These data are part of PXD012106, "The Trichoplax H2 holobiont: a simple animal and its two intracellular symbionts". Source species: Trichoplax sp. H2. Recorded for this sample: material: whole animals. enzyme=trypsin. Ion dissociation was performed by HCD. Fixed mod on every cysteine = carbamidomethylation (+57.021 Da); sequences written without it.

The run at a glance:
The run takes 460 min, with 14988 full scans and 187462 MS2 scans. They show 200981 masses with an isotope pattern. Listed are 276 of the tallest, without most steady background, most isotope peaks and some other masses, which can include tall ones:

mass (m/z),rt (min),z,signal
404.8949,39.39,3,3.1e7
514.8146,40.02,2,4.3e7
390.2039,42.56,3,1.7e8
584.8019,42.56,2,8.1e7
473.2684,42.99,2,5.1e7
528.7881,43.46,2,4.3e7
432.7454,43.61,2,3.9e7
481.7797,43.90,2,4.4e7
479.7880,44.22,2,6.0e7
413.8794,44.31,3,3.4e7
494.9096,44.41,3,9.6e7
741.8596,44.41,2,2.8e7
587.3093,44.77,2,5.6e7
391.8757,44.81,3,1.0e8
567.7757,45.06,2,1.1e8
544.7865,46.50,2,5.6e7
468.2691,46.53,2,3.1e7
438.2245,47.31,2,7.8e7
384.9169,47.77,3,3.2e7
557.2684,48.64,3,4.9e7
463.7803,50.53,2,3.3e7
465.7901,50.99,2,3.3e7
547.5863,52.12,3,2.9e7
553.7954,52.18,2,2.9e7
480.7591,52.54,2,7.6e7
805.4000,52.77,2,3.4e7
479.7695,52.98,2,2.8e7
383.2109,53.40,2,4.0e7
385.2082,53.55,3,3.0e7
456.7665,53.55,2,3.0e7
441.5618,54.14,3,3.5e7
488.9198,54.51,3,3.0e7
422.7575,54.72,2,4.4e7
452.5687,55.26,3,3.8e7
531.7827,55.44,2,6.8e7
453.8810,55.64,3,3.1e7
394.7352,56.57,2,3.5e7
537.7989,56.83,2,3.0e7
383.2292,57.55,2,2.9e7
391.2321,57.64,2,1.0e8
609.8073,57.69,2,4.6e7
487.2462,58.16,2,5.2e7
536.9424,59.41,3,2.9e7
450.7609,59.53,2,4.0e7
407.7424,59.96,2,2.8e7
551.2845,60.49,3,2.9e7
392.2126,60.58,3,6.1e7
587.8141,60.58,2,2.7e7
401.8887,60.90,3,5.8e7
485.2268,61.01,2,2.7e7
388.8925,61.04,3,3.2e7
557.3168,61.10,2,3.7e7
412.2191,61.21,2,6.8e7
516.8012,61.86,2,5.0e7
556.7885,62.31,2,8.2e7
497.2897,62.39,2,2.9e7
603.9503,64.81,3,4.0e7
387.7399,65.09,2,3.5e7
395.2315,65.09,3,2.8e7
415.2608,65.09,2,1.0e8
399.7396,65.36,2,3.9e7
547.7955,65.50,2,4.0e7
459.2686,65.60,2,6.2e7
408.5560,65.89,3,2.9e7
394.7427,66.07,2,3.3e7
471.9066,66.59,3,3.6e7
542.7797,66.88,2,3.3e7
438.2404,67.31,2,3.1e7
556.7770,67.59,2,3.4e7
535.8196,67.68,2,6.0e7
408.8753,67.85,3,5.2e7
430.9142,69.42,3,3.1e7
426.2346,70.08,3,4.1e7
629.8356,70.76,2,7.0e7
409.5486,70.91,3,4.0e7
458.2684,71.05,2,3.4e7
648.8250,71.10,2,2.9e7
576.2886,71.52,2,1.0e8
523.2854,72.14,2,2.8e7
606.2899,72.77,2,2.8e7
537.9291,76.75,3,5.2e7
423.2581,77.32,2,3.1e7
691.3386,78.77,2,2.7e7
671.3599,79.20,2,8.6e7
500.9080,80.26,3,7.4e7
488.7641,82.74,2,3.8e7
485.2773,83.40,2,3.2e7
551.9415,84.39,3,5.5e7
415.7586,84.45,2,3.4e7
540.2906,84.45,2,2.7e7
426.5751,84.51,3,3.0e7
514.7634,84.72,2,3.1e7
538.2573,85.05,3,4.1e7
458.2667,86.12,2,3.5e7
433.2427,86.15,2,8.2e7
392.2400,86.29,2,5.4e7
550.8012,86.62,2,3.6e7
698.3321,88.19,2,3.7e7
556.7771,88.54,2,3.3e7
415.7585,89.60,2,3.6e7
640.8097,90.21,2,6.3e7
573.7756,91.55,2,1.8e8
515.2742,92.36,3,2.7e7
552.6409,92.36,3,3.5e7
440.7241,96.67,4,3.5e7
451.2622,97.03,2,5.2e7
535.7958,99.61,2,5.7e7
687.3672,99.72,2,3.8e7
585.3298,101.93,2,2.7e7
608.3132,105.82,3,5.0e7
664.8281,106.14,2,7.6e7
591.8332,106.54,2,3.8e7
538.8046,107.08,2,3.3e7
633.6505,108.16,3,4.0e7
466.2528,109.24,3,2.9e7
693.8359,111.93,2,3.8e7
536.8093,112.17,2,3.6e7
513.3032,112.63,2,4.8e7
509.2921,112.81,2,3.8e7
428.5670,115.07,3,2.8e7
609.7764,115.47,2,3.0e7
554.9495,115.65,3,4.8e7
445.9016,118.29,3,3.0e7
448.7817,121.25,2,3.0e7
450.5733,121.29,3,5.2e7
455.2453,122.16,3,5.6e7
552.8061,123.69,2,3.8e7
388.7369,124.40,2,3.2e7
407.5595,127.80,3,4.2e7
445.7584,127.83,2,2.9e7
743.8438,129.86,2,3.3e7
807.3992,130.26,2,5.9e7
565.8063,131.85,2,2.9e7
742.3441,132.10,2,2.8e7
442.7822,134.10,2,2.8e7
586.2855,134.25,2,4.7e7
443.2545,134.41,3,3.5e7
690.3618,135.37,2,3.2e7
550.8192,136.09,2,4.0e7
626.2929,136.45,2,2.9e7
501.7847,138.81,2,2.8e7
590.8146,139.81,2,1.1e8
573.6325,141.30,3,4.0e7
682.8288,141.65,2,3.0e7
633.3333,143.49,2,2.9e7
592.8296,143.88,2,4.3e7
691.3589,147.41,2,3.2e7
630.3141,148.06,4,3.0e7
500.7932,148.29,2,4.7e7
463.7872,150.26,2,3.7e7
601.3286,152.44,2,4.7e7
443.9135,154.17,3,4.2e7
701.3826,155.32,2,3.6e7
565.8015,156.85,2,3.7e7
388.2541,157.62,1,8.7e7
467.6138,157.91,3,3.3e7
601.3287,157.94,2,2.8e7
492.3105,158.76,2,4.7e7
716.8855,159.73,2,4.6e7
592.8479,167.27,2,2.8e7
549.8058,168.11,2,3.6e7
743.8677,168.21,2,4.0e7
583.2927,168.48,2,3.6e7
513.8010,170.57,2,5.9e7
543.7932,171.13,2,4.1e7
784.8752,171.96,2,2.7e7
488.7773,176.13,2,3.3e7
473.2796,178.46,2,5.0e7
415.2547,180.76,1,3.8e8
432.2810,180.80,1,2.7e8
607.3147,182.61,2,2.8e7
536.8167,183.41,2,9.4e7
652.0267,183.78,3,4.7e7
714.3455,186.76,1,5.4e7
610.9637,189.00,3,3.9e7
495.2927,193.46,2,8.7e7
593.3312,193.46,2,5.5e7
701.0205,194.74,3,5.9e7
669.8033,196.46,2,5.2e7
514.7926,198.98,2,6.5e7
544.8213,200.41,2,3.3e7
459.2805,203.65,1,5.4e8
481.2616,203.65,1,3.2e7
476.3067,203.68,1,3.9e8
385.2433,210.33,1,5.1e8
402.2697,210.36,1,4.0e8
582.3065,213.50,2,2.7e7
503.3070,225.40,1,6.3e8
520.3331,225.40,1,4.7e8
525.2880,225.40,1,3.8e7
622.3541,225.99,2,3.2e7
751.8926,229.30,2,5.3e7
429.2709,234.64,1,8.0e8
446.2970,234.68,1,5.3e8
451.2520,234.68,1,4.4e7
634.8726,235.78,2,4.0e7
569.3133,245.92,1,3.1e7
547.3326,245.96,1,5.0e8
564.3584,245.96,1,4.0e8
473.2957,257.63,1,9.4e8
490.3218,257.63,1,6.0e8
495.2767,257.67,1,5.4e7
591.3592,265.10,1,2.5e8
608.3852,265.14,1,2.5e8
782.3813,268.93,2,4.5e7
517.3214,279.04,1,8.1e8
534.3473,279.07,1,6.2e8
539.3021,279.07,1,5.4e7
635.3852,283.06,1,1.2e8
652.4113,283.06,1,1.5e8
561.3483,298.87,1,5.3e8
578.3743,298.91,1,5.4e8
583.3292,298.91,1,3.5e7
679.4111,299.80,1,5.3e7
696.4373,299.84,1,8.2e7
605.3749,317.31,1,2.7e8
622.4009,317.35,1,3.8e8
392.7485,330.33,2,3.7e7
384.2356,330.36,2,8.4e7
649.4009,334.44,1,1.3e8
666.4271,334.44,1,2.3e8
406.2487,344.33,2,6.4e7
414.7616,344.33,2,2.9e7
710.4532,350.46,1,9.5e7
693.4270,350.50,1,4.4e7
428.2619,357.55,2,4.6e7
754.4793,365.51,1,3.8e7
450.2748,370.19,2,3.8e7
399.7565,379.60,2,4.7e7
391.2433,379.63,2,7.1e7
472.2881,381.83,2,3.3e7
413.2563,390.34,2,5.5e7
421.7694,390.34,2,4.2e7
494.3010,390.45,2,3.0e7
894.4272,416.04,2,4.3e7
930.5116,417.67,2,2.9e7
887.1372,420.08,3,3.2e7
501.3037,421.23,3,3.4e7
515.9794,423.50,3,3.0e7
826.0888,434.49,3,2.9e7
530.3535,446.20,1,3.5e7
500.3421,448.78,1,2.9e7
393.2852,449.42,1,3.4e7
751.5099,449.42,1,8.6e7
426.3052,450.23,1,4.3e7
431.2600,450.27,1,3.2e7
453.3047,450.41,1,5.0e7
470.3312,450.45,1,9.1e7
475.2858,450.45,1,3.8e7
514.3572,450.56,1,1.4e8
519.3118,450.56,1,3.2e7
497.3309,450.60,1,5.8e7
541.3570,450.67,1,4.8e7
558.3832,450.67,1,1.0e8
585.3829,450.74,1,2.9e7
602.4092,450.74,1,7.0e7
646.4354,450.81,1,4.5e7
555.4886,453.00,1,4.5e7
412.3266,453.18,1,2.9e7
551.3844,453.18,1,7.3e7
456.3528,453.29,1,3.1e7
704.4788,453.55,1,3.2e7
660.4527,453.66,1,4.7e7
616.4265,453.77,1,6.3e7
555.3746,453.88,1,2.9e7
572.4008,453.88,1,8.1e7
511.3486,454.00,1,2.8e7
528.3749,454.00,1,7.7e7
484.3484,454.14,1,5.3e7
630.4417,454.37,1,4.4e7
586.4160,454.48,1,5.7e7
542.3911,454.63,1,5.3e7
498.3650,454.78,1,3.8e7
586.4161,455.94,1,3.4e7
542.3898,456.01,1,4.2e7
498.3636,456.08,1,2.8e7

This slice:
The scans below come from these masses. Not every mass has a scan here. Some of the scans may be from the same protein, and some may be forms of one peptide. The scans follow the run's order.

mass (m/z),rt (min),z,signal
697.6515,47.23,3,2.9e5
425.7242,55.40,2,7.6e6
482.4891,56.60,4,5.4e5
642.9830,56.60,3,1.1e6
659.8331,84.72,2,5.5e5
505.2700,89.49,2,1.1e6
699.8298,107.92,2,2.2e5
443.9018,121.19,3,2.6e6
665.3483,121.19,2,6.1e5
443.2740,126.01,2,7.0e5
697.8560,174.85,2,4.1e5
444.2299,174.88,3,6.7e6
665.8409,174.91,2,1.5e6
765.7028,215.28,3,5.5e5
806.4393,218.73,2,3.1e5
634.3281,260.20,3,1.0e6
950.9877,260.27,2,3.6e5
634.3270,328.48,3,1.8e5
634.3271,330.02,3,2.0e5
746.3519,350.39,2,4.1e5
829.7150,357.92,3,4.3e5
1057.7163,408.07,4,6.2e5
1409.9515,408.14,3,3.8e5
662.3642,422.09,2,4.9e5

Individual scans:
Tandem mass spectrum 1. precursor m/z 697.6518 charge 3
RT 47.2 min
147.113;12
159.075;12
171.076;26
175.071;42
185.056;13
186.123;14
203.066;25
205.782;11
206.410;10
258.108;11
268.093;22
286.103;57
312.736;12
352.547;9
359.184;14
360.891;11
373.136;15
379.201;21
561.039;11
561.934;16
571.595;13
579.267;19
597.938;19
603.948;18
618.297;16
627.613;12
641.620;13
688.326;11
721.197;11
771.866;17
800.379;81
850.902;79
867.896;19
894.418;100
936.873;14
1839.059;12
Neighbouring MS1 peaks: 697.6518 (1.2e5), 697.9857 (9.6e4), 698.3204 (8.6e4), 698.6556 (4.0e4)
Fragment matches: y1 147.113, y3 379.201, y14++ 771.866, y15++ 800.379, y16++ 850.902, y17++ 894.418, b2 203.066, b2-H2O 185.056, b3-H2O 286.103, b4-H2O 373.136, a2 175.071, internal TG 159.075
Leading candidate: DSTSTGSDTSSSKDKIDTMK
ID confidence: very likely
Source protein: Activator of Hsp90 ATPase AHSA1-like N-terminal domain-containing protein (TRIADDRAFT_59786, B3S6F4, Trichoplax adhaerens)

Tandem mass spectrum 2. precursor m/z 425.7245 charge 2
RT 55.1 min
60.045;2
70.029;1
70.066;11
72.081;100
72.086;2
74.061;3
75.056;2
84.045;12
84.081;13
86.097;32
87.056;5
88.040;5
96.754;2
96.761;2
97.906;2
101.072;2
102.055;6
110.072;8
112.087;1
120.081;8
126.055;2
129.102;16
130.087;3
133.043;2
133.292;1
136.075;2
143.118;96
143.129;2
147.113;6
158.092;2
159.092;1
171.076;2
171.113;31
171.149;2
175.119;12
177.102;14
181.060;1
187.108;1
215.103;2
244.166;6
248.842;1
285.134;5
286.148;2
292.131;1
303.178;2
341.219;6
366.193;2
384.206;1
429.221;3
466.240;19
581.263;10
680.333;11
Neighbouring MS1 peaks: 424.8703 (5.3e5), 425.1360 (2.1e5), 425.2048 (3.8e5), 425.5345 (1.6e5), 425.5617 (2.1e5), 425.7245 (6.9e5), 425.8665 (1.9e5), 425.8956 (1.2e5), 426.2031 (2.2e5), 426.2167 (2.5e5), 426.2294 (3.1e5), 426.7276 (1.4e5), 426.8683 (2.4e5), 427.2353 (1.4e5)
Fragment matches: y1 175.119, y2 303.178, y3 466.240, y4 581.263, y5 680.333, b2 171.113, y1-NH3 158.092, y2-NH3 286.148, a2 143.118, internal VD-CO 187.108, internal VD 215.103, internal YQ 292.131, imm. V 72.081, imm. Q-NH3 84.045, imm. D 88.040, imm. Q 101.072, imm. R-NH3 112.087, imm. Y 136.075
Leading candidate: AVVDYQR
ID confidence: near certain
Source protein: S-adenosylmethionine synthase (TRIADDRAFT_64181, B3S5D6, Trichoplax adhaerens)

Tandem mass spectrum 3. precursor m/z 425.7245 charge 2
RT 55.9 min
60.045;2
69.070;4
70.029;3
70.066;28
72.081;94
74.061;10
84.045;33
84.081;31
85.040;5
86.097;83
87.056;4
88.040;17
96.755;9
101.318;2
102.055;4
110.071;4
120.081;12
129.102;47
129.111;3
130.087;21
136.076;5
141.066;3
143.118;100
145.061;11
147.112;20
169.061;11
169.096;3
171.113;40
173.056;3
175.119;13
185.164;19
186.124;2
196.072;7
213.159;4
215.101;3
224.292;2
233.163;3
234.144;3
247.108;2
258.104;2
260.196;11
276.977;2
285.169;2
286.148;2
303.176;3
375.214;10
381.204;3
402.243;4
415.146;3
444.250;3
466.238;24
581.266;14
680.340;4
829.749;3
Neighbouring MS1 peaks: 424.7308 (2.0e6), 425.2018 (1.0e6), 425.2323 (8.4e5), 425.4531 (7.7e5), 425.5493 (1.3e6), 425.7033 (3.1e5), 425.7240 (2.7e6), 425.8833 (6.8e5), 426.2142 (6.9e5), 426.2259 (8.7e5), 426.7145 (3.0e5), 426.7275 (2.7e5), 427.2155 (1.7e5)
Same precursor as scan 2. The peaks in common include that scan's b2, y1, y2, y3, y4 and y5.
Fragment matches: y1 175.119, y2 303.176, y3 466.238, y4 581.266, y5 680.340, b2 171.113, y2-H2O 285.169, y2-NH3 286.148, y6-H2O++ 381.204, a2 143.118, imm. V 72.081, imm. Q-NH3 84.045, imm. D 88.040, imm. Y 136.076
Leading candidate: AVVDYQR
ID confidence: near certain
Source protein: S-adenosylmethionine synthase (TRIADDRAFT_64181, B3S5D6, Trichoplax adhaerens)

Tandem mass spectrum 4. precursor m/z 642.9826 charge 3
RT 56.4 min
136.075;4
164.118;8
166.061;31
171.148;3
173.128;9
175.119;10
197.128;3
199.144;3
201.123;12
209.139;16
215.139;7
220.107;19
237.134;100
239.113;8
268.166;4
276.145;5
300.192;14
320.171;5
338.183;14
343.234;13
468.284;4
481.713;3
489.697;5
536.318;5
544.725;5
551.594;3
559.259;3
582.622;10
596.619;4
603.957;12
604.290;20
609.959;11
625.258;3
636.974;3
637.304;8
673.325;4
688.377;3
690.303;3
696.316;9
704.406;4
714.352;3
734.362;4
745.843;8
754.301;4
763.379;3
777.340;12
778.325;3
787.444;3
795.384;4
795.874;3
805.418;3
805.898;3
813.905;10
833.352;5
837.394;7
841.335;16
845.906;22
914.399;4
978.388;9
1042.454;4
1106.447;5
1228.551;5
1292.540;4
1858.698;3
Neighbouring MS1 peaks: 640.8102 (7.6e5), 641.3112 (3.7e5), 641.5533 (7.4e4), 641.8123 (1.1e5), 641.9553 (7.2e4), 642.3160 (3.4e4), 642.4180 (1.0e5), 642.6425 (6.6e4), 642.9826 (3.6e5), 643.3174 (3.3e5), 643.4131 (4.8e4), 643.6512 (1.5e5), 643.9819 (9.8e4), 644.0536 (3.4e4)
Fragment matches: y1 175.119, y5 625.258, y6 754.301, y7 841.335, y8 978.388, y8++ 489.697, y9 1106.447, y11 1292.540, y12++ 696.316, y13++ 745.843, y14++ 795.384, y15++ 845.906, y16+++ 609.959, b2 237.134, b3 338.183, b5 536.318, y6-CH4SO 690.303, y7-CH4SO 777.340, y8-CH4SO 914.399, y9-CH4SO 1042.454, y9-H2O++ 544.725, y11-CH4SO 1228.551, y14-CH4SO++ 763.379, y15-CH4SO++ 813.905, y15-NH3++ 837.394, b3-H2O 320.171, b7-H2O 704.406, a2 209.139, prec-H2O+++ 636.974, prec-NH3+++ 637.304, internal VV-CO 171.148, internal TV-CO 173.128, internal VV 199.144, internal TV 201.123, internal HT 239.113, internal TVV 300.192
Leading candidate: VHTVVVSVQHSESM[+15.9949]SER
ID confidence: near certain
Source protein: S-adenosylmethionine synthase (TRIADDRAFT_64181, B3S5D6, Trichoplax adhaerens)

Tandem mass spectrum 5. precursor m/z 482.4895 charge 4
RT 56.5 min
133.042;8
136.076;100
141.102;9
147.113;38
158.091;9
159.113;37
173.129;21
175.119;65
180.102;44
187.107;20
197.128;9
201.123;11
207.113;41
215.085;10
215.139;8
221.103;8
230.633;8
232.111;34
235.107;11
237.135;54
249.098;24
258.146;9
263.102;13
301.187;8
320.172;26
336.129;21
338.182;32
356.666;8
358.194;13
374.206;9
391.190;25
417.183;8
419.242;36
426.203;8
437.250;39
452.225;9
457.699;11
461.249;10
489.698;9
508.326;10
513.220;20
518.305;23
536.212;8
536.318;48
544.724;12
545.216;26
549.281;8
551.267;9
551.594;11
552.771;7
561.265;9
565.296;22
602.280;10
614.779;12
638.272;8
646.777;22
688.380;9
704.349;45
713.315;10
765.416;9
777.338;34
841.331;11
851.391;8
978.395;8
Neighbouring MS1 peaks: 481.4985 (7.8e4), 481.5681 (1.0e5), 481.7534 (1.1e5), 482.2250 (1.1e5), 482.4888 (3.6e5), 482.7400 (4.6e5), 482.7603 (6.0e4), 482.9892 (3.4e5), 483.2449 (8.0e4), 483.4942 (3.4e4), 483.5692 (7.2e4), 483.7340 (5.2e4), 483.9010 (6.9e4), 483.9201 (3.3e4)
Same neutral mass as scan 4, at another charge and at about the same time. Shared peaks include that scan's b2, b3, b5, y1, y7, y8 and y8++.
Fragment matches: y1 175.119, y3 391.190, y7 841.331, y8 978.395, y8++ 489.698, y11++ 646.777, b2 237.135, b3 338.182, b4 437.250, b5 536.318, y1-NH3 158.091, y5-CH4SO 561.265, y7-CH4SO 777.338, y8-CH4SO++ 457.699, y9-H2O++ 544.724, y9-NH3++ 545.216, y11-CH4SO++ 614.779, y11-NH3++ 638.272, b3-H2O 320.172, b4-H2O 419.242, b5-H2O 518.305, a5 508.326, internal SVQH 452.225
Leading candidate: VHTVVVSVQHSESM[+15.9949]SER
ID confidence: near certain
Source protein: S-adenosylmethionine synthase (TRIADDRAFT_64181, B3S5D6, Trichoplax adhaerens)

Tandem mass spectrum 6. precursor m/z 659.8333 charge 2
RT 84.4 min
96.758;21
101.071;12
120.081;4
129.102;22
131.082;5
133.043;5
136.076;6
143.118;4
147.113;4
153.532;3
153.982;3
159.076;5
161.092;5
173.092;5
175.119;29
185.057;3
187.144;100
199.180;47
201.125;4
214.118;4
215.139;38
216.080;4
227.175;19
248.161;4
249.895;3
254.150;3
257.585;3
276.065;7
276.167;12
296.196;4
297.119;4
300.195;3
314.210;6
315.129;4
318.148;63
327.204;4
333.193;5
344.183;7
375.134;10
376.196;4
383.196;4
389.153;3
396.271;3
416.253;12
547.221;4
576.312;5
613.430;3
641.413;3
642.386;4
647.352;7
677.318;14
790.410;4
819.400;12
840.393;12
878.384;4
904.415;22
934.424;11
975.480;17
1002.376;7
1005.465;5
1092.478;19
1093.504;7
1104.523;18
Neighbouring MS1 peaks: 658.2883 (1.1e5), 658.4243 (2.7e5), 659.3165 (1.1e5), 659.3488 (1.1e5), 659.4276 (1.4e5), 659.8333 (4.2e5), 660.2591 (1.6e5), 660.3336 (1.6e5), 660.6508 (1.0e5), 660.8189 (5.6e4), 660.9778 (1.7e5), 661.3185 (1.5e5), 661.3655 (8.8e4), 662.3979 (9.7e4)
Fragment matches: y1 175.119, y3 376.196, y5 576.312, y6 647.352, y8 819.400, y9 934.424, y10 1005.465, y11 1092.478, b2 227.175, b3 314.210, b3-H2O 296.196, a2 199.180
Leading candidate: ILSADGDATVSNR
ID confidence: near certain
Source protein: Activator of Hsp90 ATPase AHSA1-like N-terminal domain-containing protein (TRIADDRAFT_59786, B3S6F4, Trichoplax adhaerens)

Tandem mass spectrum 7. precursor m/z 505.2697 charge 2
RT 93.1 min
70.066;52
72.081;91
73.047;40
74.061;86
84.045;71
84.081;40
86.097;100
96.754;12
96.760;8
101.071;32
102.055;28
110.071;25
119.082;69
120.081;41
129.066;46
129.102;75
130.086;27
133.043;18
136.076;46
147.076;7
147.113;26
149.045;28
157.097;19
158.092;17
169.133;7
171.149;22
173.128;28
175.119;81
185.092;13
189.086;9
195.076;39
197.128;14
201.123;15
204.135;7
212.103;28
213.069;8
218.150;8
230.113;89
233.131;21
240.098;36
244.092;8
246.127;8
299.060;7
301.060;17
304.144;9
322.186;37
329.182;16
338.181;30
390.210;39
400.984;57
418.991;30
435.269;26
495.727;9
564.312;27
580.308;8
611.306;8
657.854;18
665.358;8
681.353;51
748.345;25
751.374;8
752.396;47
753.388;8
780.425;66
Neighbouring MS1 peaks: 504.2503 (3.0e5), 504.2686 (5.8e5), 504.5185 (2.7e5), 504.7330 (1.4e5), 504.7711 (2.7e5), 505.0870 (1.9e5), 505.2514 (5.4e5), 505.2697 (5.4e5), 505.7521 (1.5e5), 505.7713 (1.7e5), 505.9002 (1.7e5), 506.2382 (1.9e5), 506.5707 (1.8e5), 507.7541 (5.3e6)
Fragment matches: y1 175.119, y2 338.181, y4 580.308, y5 681.353, y6 780.425, b2 230.113, b3 329.182, y1-NH3 158.092, b2-H2O 212.103, a1 74.061, imm. V 72.081, imm. E-H2O 84.045, imm. L/I 86.097, imm. Q 101.071, imm. E 102.055, imm. Y 136.076
Leading candidate: TQVTIEYR
ID confidence: near certain
Source protein: S-adenosylmethionine synthase (TRIADDRAFT_64181, B3S5D6, Trichoplax adhaerens)

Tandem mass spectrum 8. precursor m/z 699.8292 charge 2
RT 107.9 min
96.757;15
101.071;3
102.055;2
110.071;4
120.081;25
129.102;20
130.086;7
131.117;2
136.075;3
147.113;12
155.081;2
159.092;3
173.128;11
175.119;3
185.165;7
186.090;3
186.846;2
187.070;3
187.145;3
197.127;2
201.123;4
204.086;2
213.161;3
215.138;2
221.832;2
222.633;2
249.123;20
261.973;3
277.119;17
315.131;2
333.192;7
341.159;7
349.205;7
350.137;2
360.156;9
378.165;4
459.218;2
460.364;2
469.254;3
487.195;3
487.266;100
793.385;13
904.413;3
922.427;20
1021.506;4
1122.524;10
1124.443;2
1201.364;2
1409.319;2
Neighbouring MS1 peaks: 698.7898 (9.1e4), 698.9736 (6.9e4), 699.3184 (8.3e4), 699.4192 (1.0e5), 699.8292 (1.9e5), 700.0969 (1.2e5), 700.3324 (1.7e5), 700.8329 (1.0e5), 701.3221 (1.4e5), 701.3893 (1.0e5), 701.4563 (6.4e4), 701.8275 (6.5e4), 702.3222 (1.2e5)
Fragment matches: y1 147.113, y3 349.205, y7 793.385, y8 922.427, y9 1021.506, y10 1122.524, b2 277.119, b3 378.165, y1-H2O 129.102, y1-NH3 130.086, y8-H2O 904.413, b3-H2O 360.156, b4-H2O 459.218, a2 249.123, imm. E 102.055, imm. F 120.081
Leading candidate: FETVEGNCITTK
ID confidence: very likely
Source protein: Activator of Hsp90 ATPase AHSA1-like N-terminal domain-containing protein (TRIADDRAFT_59786, B3S6F4, Trichoplax adhaerens)

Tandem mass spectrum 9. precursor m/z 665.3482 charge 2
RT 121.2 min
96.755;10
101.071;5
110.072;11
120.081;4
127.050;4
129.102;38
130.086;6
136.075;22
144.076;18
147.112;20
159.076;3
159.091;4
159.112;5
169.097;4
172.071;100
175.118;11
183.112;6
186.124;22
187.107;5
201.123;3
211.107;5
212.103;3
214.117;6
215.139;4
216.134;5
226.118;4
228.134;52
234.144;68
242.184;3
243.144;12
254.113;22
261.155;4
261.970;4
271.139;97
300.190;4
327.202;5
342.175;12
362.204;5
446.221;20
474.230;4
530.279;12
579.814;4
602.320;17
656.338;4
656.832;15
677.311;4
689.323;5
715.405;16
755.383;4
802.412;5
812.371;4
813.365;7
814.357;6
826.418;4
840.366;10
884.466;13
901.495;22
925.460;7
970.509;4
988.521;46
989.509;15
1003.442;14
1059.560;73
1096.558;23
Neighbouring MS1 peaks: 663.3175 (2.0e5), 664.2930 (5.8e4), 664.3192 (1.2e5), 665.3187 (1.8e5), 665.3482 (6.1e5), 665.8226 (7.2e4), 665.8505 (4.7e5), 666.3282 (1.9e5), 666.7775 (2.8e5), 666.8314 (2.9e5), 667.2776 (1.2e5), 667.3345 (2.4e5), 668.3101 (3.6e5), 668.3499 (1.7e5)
Fragment matches: y1 147.112, y2 234.144, y4 446.221, y5 602.320, y6 715.405, y7 901.495, y8 988.521, y9 1059.560, y9++ 530.279, y10++ 579.814, b2 172.071, b3 271.139, b4 342.175, b8 884.466, b10 1096.558, y1-H2O 129.102, y1-NH3 130.086, y2-H2O 216.134, y8-H2O 970.509, b3-NH3 254.113, a2 144.076, a3 243.144, prec-H2O++ 656.338, prec-NH3++ 656.832, internal AS 159.076, internal GVA 228.134, imm. W 159.091
Leading candidate: NGVASWLRPDSK
ID confidence: near certain
Source protein: S-adenosylmethionine synthase (TRIADDRAFT_64181, B3S5D6, Trichoplax adhaerens)

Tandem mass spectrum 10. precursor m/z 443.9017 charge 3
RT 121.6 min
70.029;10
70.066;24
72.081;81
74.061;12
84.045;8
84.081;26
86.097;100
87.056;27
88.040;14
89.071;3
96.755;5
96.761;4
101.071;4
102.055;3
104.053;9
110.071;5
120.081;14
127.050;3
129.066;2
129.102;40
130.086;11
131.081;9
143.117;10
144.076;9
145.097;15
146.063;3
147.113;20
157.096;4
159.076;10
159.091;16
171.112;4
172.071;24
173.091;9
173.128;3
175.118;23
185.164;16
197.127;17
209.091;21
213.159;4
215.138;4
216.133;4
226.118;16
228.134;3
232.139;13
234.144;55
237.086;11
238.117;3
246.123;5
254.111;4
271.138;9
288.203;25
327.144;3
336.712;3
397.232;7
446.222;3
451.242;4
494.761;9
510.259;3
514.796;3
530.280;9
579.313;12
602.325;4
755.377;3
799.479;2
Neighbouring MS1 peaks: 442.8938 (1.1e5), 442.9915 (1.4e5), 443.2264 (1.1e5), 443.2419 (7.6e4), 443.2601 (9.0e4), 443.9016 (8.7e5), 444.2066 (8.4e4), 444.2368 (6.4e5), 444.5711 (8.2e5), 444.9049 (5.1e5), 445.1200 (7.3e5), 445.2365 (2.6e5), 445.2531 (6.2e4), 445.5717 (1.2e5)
Same neutral mass as scan 9, in a different charge state and at about the same time. Shared peaks include that scan's b2, b3, y1, y2, y4, y5 and y9++.
Fragment matches: y1 147.113, y1++ 74.061, y2 234.144, y4 446.222, y5 602.325, y7++ 451.242, y8++ 494.761, y9++ 530.280, b2 172.071, b3 271.138, y1-H2O 129.102, y1-NH3 130.086, y2-H2O 216.133, b3-NH3 254.111, a1 87.056, a2 144.076, internal AS-CO 131.081, internal VA-CO 143.117, internal GV 157.096, internal AS 159.076, internal VA 171.112, internal GVA 228.134, imm. P 70.066, imm. V 72.081, imm. K-NH3 84.081, imm. L/I 86.097, imm. D 88.040, imm. W 159.091
Leading candidate: NGVASWLRPDSK
ID confidence: near certain
Source protein: S-adenosylmethionine synthase (TRIADDRAFT_64181, B3S5D6, Trichoplax adhaerens)

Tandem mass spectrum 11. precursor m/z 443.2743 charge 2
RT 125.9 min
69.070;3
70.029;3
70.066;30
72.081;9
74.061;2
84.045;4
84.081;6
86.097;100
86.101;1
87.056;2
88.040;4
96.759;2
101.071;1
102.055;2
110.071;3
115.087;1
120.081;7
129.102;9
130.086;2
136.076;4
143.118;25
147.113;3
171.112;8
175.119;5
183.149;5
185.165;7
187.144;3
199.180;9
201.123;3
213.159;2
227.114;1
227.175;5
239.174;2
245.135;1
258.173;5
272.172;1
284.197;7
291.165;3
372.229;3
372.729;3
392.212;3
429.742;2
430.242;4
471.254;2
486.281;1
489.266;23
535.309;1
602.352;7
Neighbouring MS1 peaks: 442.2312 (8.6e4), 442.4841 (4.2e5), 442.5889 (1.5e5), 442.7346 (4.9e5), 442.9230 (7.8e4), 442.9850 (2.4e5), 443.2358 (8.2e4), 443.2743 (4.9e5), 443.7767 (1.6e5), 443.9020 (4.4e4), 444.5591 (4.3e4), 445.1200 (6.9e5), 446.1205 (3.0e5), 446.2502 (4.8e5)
Fragment matches: y1 147.113, y3 291.165, y4 392.212, y5 489.266, y5++ 245.135, y6 602.352, b2 171.112, b3 284.197, y1-H2O 129.102, y1-NH3 130.086, y5-H2O 471.254, a2 143.118, internal LI-CO 199.180, internal LI 227.175, imm. P 70.066, imm. T 74.061, imm. K-NH3 84.081, imm. L/I 86.097
Leading candidate: GLILPTSGK
ID confidence: near certain
Source protein: Activator of Hsp90 ATPase AHSA1-like N-terminal domain-containing protein (TRIADDRAFT_59786, B3S6F4, Trichoplax adhaerens)

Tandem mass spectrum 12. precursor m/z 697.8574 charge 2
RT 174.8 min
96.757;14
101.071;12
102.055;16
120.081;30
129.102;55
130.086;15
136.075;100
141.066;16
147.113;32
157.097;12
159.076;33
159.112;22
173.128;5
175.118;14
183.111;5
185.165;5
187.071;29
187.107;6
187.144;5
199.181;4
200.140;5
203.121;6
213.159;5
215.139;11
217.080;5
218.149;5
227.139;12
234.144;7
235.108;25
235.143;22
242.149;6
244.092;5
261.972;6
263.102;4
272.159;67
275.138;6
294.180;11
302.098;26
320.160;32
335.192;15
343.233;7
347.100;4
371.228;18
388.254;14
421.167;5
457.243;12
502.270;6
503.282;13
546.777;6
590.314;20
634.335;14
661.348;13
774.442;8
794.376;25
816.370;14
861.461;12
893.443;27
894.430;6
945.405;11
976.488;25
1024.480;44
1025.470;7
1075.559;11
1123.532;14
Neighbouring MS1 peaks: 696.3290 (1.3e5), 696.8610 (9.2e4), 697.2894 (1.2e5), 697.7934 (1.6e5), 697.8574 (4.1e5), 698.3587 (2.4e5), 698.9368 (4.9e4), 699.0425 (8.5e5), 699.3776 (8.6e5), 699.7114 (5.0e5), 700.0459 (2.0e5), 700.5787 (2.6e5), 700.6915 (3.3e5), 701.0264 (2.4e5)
Fragment matches: y1 147.113, y2 234.144, y3 335.192, y6 634.335, y7 794.376, y8 893.443, y9 1024.480, y10 1123.532, b2 159.076, b3 272.159, b4 371.228, b5 502.270, y1-H2O 129.102, y1-NH3 130.086, b2-H2O 141.066, a4 343.233, internal CGE 347.100, imm. E 102.055
Leading candidate: TGLVMVCGEITSK
ID confidence: near certain
Source protein: S-adenosylmethionine synthase (TRIADDRAFT_64181, B3S5D6, Trichoplax adhaerens)

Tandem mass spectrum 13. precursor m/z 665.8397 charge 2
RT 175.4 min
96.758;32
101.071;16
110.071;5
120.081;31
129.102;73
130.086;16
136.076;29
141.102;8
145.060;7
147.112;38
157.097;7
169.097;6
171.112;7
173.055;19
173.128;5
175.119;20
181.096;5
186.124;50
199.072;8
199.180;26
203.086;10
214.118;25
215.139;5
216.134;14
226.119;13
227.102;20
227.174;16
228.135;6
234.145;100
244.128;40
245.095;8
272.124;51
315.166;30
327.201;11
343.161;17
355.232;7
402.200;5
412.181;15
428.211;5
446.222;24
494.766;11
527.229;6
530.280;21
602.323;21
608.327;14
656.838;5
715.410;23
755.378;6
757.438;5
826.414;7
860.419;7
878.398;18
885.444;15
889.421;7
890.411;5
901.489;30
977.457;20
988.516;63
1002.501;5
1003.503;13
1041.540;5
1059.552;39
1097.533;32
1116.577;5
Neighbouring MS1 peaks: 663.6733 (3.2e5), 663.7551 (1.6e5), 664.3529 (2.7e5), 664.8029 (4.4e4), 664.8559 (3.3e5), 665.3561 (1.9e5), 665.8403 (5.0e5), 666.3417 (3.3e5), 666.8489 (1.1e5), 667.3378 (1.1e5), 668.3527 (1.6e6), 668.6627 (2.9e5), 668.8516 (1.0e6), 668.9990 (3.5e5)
Relative to scan 10, the neutral mass is about 0.98 Da heavier. Recurring here: scan 10's y1, y2, y4, y5, y8++ and y9++. Moved by the same mass: scan 10's b2 to 173.055, b3 to 272.124.
Fragment matches: y1 147.112, y2 234.145, y4 446.222, y5 602.323, y6 715.410, y7 901.489, y8 988.516, y8++ 494.766, y9 1059.552, y9++ 530.280, y11++ 608.327, b2 173.055, b3 272.124, b4 343.161, b8 885.444, b10 1097.533, y1-H2O 129.102, y1-NH3 130.086, y2-H2O 216.134, y4-H2O 428.211, y9-H2O 1041.540, b5-H2O 412.181, a2 145.060, a3 244.128, a4 315.166, prec-H2O++ 656.838, internal GV 157.097, internal VA 171.112, internal GVA 228.135
Leading candidate: N[+0.9840]GVASWLRPDSK
ID confidence: near certain
Source protein: S-adenosylmethionine synthase (TRIADDRAFT_64181, B3S5D6, Trichoplax adhaerens)

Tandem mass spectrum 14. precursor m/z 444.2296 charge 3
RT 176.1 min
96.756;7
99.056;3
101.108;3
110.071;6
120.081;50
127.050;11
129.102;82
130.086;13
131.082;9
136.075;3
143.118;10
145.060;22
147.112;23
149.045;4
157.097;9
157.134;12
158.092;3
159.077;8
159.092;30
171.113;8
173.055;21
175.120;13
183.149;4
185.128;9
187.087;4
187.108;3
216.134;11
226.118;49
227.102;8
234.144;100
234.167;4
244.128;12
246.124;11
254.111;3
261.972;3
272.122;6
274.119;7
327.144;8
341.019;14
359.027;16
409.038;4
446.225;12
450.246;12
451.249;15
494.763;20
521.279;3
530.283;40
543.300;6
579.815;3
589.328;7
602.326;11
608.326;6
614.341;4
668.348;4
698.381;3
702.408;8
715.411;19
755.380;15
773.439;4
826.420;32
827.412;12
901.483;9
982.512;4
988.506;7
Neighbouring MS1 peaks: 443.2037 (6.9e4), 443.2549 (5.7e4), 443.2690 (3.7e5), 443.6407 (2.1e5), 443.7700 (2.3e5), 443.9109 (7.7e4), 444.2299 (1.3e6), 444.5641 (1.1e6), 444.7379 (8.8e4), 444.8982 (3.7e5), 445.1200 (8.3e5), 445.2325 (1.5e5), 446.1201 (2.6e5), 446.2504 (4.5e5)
The same neutral mass as scan 13, at another charge. The peaks in common include scan 13's y4, y5, y6, y7, y8, y8++, y9++ and y11++.
Fragment matches: y1 147.112, y2 234.144, y4 446.225, y5 602.326, y6 715.411, y7 901.483, y7++ 451.249, y8 988.506, y8++ 494.763, y9++ 530.283, y10++ 579.815, y11++ 608.326, b2 173.055, b3 272.122, b9 982.512, y1-H2O 129.102, y1-NH3 130.086, y2-H2O 216.134, y6-NH3 698.381, y9-H2O++ 521.279, b3-H2O 254.111, a2 145.060, a3 244.128, internal AS-CO 131.082, internal VA-CO 143.118, internal GV 157.097, internal AS 159.077, internal VA 171.113, internal SW-CO 246.124, internal SW 274.119, internal SWLR 543.300, imm. K 101.108, imm. W 159.092
Leading candidate: N[+0.9840]GVASWLRPDSK
ID confidence: near certain
Source protein: S-adenosylmethionine synthase (TRIADDRAFT_64181, B3S5D6, Trichoplax adhaerens)

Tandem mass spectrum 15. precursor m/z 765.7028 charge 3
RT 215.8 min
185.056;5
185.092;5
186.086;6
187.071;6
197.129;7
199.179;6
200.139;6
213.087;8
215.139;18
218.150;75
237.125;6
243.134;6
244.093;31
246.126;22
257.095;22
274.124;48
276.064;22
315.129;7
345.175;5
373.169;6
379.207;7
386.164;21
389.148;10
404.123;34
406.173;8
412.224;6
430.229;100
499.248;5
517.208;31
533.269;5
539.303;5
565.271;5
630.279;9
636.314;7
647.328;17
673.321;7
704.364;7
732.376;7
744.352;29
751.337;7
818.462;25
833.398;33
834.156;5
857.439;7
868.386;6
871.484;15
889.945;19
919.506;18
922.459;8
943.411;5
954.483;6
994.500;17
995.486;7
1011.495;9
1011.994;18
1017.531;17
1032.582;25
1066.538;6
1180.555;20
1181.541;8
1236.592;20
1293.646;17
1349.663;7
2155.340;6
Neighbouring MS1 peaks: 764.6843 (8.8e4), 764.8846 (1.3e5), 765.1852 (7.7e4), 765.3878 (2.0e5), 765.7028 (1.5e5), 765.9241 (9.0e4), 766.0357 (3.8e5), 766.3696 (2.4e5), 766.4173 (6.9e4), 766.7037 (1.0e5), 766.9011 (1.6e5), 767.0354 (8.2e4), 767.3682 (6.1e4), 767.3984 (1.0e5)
Fragment matches: y2 218.150, y4 430.229, y6 673.321, y7 744.352, y8 857.439, y9 994.500, y10++ 533.269, y11 1180.555, y12 1293.646, y12++ 647.328, y14++ 732.376, y16++ 833.398, y17++ 889.945, y19++ 1011.495, b2 274.124, b3 389.148, b4 517.208, y2-H2O 200.139, y4-H2O 412.224, a2 246.126, internal DP-CO 185.092, internal DA 187.071, internal DP 213.087, internal DQ 244.093, internal CD 276.064, internal AQD 315.129, internal SDAV 373.169, internal CDQ 404.123, y19++ isotope 1011.994
Leading candidate: ICDQISDAVLDAHLAQDPDAK
ID confidence: near certain
Source protein: S-adenosylmethionine synthase (TRIADDRAFT_64181, B3S5D6, Trichoplax adhaerens)

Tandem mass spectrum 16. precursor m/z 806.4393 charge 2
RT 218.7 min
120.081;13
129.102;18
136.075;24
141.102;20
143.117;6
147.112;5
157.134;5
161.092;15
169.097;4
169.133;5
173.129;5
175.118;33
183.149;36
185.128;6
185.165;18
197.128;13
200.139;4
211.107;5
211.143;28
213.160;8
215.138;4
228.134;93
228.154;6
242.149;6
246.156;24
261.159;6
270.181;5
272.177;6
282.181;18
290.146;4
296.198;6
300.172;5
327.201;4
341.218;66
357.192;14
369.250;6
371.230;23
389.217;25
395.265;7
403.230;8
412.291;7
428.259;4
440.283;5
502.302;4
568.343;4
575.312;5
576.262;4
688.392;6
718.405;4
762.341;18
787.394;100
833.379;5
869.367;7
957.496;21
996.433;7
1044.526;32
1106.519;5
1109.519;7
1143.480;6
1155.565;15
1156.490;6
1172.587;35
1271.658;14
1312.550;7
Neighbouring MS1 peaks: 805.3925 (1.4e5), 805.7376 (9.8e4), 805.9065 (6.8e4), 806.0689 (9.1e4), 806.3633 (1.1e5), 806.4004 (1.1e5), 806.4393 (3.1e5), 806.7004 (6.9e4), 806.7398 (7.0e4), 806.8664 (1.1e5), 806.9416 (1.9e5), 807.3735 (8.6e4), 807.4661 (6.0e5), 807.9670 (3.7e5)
Fragment matches: y1 175.118, y2 290.146, y3 403.230, y7 787.394, y9 957.496, y10 1044.526, y11 1172.587, y12 1271.658, b2 228.134, b3 341.218, b4 440.283, b5 568.343, y11-NH3 1155.565, b2-NH3 211.107, a2 200.139, a4 412.291, internal PA-CO 141.102, internal PA 169.097, internal IP-CO 183.149, internal LV-CO 185.165, internal IP 211.143, internal LV 213.160, internal IPA 282.181, internal NLV 327.201
Leading candidate: LNLVQSGIPATDIDR
ID confidence: near certain
Source protein: Activator of Hsp90 ATPase AHSA1-like N-terminal domain-containing protein (TRIADDRAFT_59786, B3S6F4, Trichoplax adhaerens)

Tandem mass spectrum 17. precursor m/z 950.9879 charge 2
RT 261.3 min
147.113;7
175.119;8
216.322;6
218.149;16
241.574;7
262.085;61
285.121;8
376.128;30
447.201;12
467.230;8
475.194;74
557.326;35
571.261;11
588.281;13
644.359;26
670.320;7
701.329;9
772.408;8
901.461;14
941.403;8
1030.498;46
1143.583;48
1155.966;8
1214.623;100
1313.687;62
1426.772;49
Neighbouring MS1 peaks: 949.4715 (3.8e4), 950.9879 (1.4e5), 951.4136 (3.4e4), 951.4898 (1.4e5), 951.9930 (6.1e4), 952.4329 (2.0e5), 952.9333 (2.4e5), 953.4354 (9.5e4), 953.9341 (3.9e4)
Fragment matches: y1 147.113, y2 218.149, y5 557.326, y6 644.359, y7 772.408, y8 901.461, y9 1030.498, y10 1143.583, y11 1214.623, y12 1313.687, y13 1426.772, b2 262.085, b3 376.128, b4 475.194, b5 588.281, b6-NH3 670.320, a4 447.201
Leading candidate: TCNVLVALEEQSPEIAK
ID confidence: near certain
Source protein: S-adenosylmethionine synthase (TRIADDRAFT_64181, B3S5D6, Trichoplax adhaerens)

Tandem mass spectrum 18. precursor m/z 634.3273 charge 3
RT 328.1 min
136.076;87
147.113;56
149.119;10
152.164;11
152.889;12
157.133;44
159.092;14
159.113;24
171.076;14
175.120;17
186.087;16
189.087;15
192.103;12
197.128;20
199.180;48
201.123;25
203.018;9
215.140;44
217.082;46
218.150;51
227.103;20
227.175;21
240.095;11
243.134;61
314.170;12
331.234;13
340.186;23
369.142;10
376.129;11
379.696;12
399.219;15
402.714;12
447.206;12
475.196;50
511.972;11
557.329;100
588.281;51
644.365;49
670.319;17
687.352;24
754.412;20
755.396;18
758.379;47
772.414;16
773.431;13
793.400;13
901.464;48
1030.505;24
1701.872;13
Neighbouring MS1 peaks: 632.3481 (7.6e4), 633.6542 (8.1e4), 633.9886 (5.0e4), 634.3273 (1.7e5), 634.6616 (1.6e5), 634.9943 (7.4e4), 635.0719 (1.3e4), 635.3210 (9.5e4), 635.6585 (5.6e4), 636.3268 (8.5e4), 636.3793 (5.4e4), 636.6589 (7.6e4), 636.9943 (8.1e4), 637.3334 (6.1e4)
The same neutral mass as scan 17, at another charge, but 67 min later. Recurring here: that scan's b5, y1, y2, y5, y6, y7, y8 and y9.
Fragment matches: y1 147.113, y2 218.150, y3 331.234, y5 557.329, y6 644.365, y7 772.414, y8 901.464, y9 1030.505, b3 376.129, b4 475.196, b5 588.281, b6 687.352, b7 758.379, y2-NH3 201.123, y6-NH3++ 314.170, y7-H2O 754.412, y7-NH3 755.396, b6-NH3 670.319, internal LE-CO 215.140, internal PE 227.103, internal LE 243.134, internal PEI 340.186
Leading candidate: TCNVLVALEEQSPEIAK
ID confidence: near certain
Source protein: S-adenosylmethionine synthase (TRIADDRAFT_64181, B3S5D6, Trichoplax adhaerens)

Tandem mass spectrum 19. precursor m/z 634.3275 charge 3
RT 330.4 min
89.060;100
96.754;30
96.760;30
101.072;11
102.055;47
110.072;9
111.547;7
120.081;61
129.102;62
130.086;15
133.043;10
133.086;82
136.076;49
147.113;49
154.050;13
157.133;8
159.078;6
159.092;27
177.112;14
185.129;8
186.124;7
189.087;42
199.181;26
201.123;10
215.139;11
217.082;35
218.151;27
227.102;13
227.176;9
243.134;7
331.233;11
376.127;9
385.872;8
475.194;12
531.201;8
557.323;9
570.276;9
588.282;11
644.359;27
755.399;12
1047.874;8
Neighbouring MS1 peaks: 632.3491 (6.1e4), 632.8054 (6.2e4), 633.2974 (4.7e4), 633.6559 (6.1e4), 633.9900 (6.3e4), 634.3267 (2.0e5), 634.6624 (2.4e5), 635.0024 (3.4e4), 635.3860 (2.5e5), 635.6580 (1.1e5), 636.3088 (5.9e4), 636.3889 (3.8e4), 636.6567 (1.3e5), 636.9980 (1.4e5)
Same neutral mass as scan 17, in a different charge state, but 69 min later. Shared peaks include that scan's b3, b4, b5, y1, y2, y5 and y6.
Fragment matches: y1 147.113, y2 218.151, y3 331.233, y5 557.323, y6 644.359, b3 376.127, b4 475.194, b5 588.282, y1-H2O 129.102, y1-NH3 130.086, y2-NH3 201.123, y7-NH3 755.399, b5-H2O 570.276, imm. Q 101.072, imm. E 102.055, imm. C(cam) 133.043
Leading candidate: TCNVLVALEEQSPEIAK
ID confidence: near certain
Source protein: S-adenosylmethionine synthase (TRIADDRAFT_64181, B3S5D6, Trichoplax adhaerens)

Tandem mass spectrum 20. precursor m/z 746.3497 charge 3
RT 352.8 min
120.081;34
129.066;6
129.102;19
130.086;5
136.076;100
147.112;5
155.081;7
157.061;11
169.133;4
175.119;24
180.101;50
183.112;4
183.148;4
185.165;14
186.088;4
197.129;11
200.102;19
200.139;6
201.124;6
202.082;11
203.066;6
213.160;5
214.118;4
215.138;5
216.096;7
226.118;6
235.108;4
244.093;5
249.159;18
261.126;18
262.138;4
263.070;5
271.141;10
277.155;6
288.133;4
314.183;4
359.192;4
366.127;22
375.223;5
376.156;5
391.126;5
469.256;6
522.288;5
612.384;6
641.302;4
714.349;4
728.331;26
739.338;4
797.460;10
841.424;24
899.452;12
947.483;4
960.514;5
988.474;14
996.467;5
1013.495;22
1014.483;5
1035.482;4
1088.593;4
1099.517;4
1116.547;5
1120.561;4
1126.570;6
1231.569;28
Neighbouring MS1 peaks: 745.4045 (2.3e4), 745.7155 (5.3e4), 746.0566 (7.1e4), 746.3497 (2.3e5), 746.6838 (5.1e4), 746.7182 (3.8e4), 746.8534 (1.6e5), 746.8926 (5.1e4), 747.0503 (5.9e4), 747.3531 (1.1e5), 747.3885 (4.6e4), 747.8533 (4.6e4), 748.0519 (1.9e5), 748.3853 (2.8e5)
Fragment matches: y1 147.112, y2 262.138, y3 359.192, y3++ 180.101, y7 739.338, b2 202.082, b19++ 988.474, y1-H2O 129.102, y1-NH3 130.086, imm. F 120.081
Leading candidate: NSDLGTFLFTSESVGEGHPDK
ID confidence: very likely
Source protein: S-adenosylmethionine synthase (TRIADDRAFT_64181, B3S5D6, Trichoplax adhaerens)

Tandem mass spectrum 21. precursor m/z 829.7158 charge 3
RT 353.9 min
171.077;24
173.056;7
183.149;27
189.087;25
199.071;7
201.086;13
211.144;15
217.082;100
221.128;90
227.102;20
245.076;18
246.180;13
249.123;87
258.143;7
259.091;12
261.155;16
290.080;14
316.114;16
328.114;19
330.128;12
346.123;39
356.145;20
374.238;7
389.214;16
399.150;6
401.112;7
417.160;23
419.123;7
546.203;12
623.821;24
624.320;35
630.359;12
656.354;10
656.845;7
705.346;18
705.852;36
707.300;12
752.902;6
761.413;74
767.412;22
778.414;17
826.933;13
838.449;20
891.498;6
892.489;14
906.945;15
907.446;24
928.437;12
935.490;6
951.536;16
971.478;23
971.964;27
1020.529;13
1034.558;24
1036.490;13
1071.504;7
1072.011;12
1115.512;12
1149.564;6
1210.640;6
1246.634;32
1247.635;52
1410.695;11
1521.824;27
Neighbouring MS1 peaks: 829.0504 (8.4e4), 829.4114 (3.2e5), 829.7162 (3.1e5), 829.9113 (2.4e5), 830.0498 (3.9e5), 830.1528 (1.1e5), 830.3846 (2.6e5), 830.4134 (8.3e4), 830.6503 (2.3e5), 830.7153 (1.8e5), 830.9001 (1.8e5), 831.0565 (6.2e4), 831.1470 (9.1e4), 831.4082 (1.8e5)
Fragment matches: y3 389.214, y5 630.359, y6 767.412, y7 838.449, y8 951.536, y10 1210.640, y11++ 656.354, y13 1521.824, y13++ 761.413, y14++ 826.933, y15++ 906.945, y16++ 971.478, y18++ 1071.504, b2 217.082, b3 346.123, b4 417.160, b5 546.203, y2-NH3 258.143, y13-NH3++ 752.902, b2-H2O 199.071, b3-H2O 328.114, b4-H2O 399.150, a2 189.087, internal DEA 316.114, internal EAE 330.128, internal EEC-H2O 401.112, internal EEC 419.123, y15++ isotope 907.446, y18++ isotope 1072.011
Leading candidate: TDEAEECMPLTCVLAHQLNQK
ID confidence: near certain
Source protein: S-adenosylmethionine synthase (TRIADDRAFT_64181, B3S5D6, Trichoplax adhaerens)

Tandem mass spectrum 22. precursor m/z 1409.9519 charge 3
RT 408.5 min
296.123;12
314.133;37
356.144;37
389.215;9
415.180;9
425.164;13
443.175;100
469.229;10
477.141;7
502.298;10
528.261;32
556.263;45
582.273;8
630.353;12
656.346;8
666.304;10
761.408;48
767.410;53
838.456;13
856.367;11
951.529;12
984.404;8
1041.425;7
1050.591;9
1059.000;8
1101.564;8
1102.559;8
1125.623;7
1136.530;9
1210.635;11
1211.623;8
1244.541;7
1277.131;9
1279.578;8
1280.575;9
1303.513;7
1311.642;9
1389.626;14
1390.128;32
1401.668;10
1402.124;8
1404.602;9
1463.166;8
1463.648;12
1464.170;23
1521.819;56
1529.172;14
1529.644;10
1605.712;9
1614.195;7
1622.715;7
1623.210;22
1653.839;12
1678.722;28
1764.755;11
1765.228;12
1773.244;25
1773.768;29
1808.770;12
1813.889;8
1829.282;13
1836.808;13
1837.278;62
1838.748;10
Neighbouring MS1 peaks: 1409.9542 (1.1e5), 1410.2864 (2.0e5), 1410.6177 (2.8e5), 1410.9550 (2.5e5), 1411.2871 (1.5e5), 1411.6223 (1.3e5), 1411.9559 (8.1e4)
Relative to scan 21, this peptide measures about 1740.71 Da heavier. Recurring here: scan 21's y5, y6, y7, y8, y10, y11++, y13 and y13++.
Fragment matches: y3 389.215, y4 502.298, y5 630.353, y6 767.410, y7 838.456, y8 951.529, y9 1050.591, y10 1210.635, y11++ 656.346, y13 1521.819, y13++ 761.408, y22++ 1279.578, y24++ 1389.626, y25++ 1463.166, y28++ 1622.715, y33++ 1836.808, b3 314.133, b4 443.175, b5 556.263, b9 856.367, b13 1303.513, y28-NH3++ 1614.195, b3-H2O 296.123, b4-H2O 425.164, b7-H2O 666.304, a4 415.180, internal PEE 356.144, internal PEEI 469.229, y24++ isotope 1390.128, y28++ isotope 1623.210
Leading candidate: SPEEIGAGDQGMMFGYATDEAEECMPLTCVLAHQLNQK
ID confidence: very likely
Source protein: S-adenosylmethionine synthase (TRIADDRAFT_64181, B3S5D6, Trichoplax adhaerens)

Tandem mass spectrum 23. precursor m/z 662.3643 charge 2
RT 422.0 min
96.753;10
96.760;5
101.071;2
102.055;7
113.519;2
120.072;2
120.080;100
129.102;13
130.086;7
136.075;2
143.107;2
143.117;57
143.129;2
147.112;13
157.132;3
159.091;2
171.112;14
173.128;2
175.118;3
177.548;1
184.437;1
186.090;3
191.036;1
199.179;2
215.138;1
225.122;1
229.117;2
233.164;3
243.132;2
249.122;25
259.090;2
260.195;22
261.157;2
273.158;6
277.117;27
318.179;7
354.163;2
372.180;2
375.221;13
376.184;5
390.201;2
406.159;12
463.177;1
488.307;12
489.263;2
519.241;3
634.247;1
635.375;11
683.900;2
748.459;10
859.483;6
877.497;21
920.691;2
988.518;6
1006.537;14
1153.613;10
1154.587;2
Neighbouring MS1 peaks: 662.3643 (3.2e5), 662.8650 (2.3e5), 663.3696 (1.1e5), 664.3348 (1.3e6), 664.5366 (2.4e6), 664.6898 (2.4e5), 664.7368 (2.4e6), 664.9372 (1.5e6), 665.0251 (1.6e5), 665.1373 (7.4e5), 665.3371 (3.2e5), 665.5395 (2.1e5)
Fragment matches: y1 147.112, y2 260.195, y3 375.221, y4 488.307, y5 635.375, y6 748.459, y7 877.497, y8 1006.537, y9 1153.613, b2 171.112, b3 318.179, y1-H2O 129.102, y1-NH3 130.086, y7-H2O 859.483, y8-H2O 988.518, a2 143.117, internal EL-CO 215.138, internal EL-H2O 225.122, internal LD 229.117, internal IF-CO 233.164, internal EL 243.132, internal FE-CO 249.122, internal EE 259.090, internal IF 261.157, internal FE 277.117, internal FLD 376.184, internal IFE 390.201, internal FEE 406.159, internal IFEE 519.241, imm. E 102.055, imm. F 120.080
Leading candidate: GIFEELFLDLK
ID confidence: near certain
Source protein: Activator of Hsp90 ATPase AHSA1-like N-terminal domain-containing protein (TRIADDRAFT_59786, B3S6F4, Trichoplax adhaerens)

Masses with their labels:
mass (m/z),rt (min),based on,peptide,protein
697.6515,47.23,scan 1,DSTSTGSDTSSSKDKIDTMK,Activator of Hsp90 ATPase AHSA1-like N-terminal domain-containing protein (B3S6F4)
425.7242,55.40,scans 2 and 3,AVVDYQR,S-adenosylmethionine synthase (B3S5D6)
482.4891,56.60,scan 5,VHTVVVSVQHSESM[+15.9949]SER,S-adenosylmethionine synthase (B3S5D6)
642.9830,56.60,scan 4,VHTVVVSVQHSESM[+15.9949]SER,S-adenosylmethionine synthase (B3S5D6)
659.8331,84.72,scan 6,ILSADGDATVSNR,Activator of Hsp90 ATPase AHSA1-like N-terminal domain-containing protein (B3S6F4)
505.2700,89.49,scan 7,TQVTIEYR,S-adenosylmethionine synthase (B3S5D6)
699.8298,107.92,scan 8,FETVEGNCITTK,Activator of Hsp90 ATPase AHSA1-like N-terminal domain-containing protein (B3S6F4)
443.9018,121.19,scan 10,NGVASWLRPDSK,S-adenosylmethionine synthase (B3S5D6)
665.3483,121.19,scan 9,NGVASWLRPDSK,S-adenosylmethionine synthase (B3S5D6)
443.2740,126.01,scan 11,GLILPTSGK,Activator of Hsp90 ATPase AHSA1-like N-terminal domain-containing protein (B3S6F4)
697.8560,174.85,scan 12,TGLVMVCGEITSK,S-adenosylmethionine synthase (B3S5D6)
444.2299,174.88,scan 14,N[+0.9840]GVASWLRPDSK,S-adenosylmethionine synthase (B3S5D6)
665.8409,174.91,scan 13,N[+0.9840]GVASWLRPDSK,S-adenosylmethionine synthase (B3S5D6)
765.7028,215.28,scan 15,ICDQISDAVLDAHLAQDPDAK,S-adenosylmethionine synthase (B3S5D6)
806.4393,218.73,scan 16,LNLVQSGIPATDIDR,Activator of Hsp90 ATPase AHSA1-like N-terminal domain-containing protein (B3S6F4)
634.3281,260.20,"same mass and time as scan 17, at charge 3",TCNVLVALEEQSPEIAK,S-adenosylmethionine synthase (B3S5D6)
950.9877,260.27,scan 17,TCNVLVALEEQSPEIAK,S-adenosylmethionine synthase (B3S5D6)
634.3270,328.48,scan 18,TCNVLVALEEQSPEIAK,S-adenosylmethionine synthase (B3S5D6)
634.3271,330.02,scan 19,TCNVLVALEEQSPEIAK,S-adenosylmethionine synthase (B3S5D6)
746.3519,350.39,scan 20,NSDLGTFLFTSESVGEGHPDK,S-adenosylmethionine synthase (B3S5D6)
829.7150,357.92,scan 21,TDEAEECMPLTCVLAHQLNQK,S-adenosylmethionine synthase (B3S5D6)
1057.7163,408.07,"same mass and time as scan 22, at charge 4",SPEEIGAGDQGMMFGYATDEAEECMPLTCVLAHQLNQK,S-adenosylmethionine synthase (B3S5D6)
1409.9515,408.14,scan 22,SPEEIGAGDQGMMFGYATDEAEECMPLTCVLAHQLNQK,S-adenosylmethionine synthase (B3S5D6)
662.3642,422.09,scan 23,GIFEELFLDLK,Activator of Hsp90 ATPase AHSA1-like N-terminal domain-containing protein (B3S6F4)

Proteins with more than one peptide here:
- Scans 1, 6, 8, 11, 16 and 23: 6 peptides of Activator of Hsp90 ATPase AHSA1-like N-terminal domain-containing protein (TRIADDRAFT_59786, B3S6F4, Trichoplax adhaerens). These scans cover residues 38-73, 164-172, 200-219 and 311-325 of its 349 residues.
- Scans 2, 3, 4, 5, 7, 9, 10, 12, 13, 14, 15, 17, 18, 19, 20, 21 and 22: 10 peptides of S-adenosylmethionine synthase (TRIADDRAFT_64181, B3S5D6, Trichoplax adhaerens). These scans cover residues 6-47, 56-75, 97-113, 120-157, 164-183 and 194-210 of its 391 residues.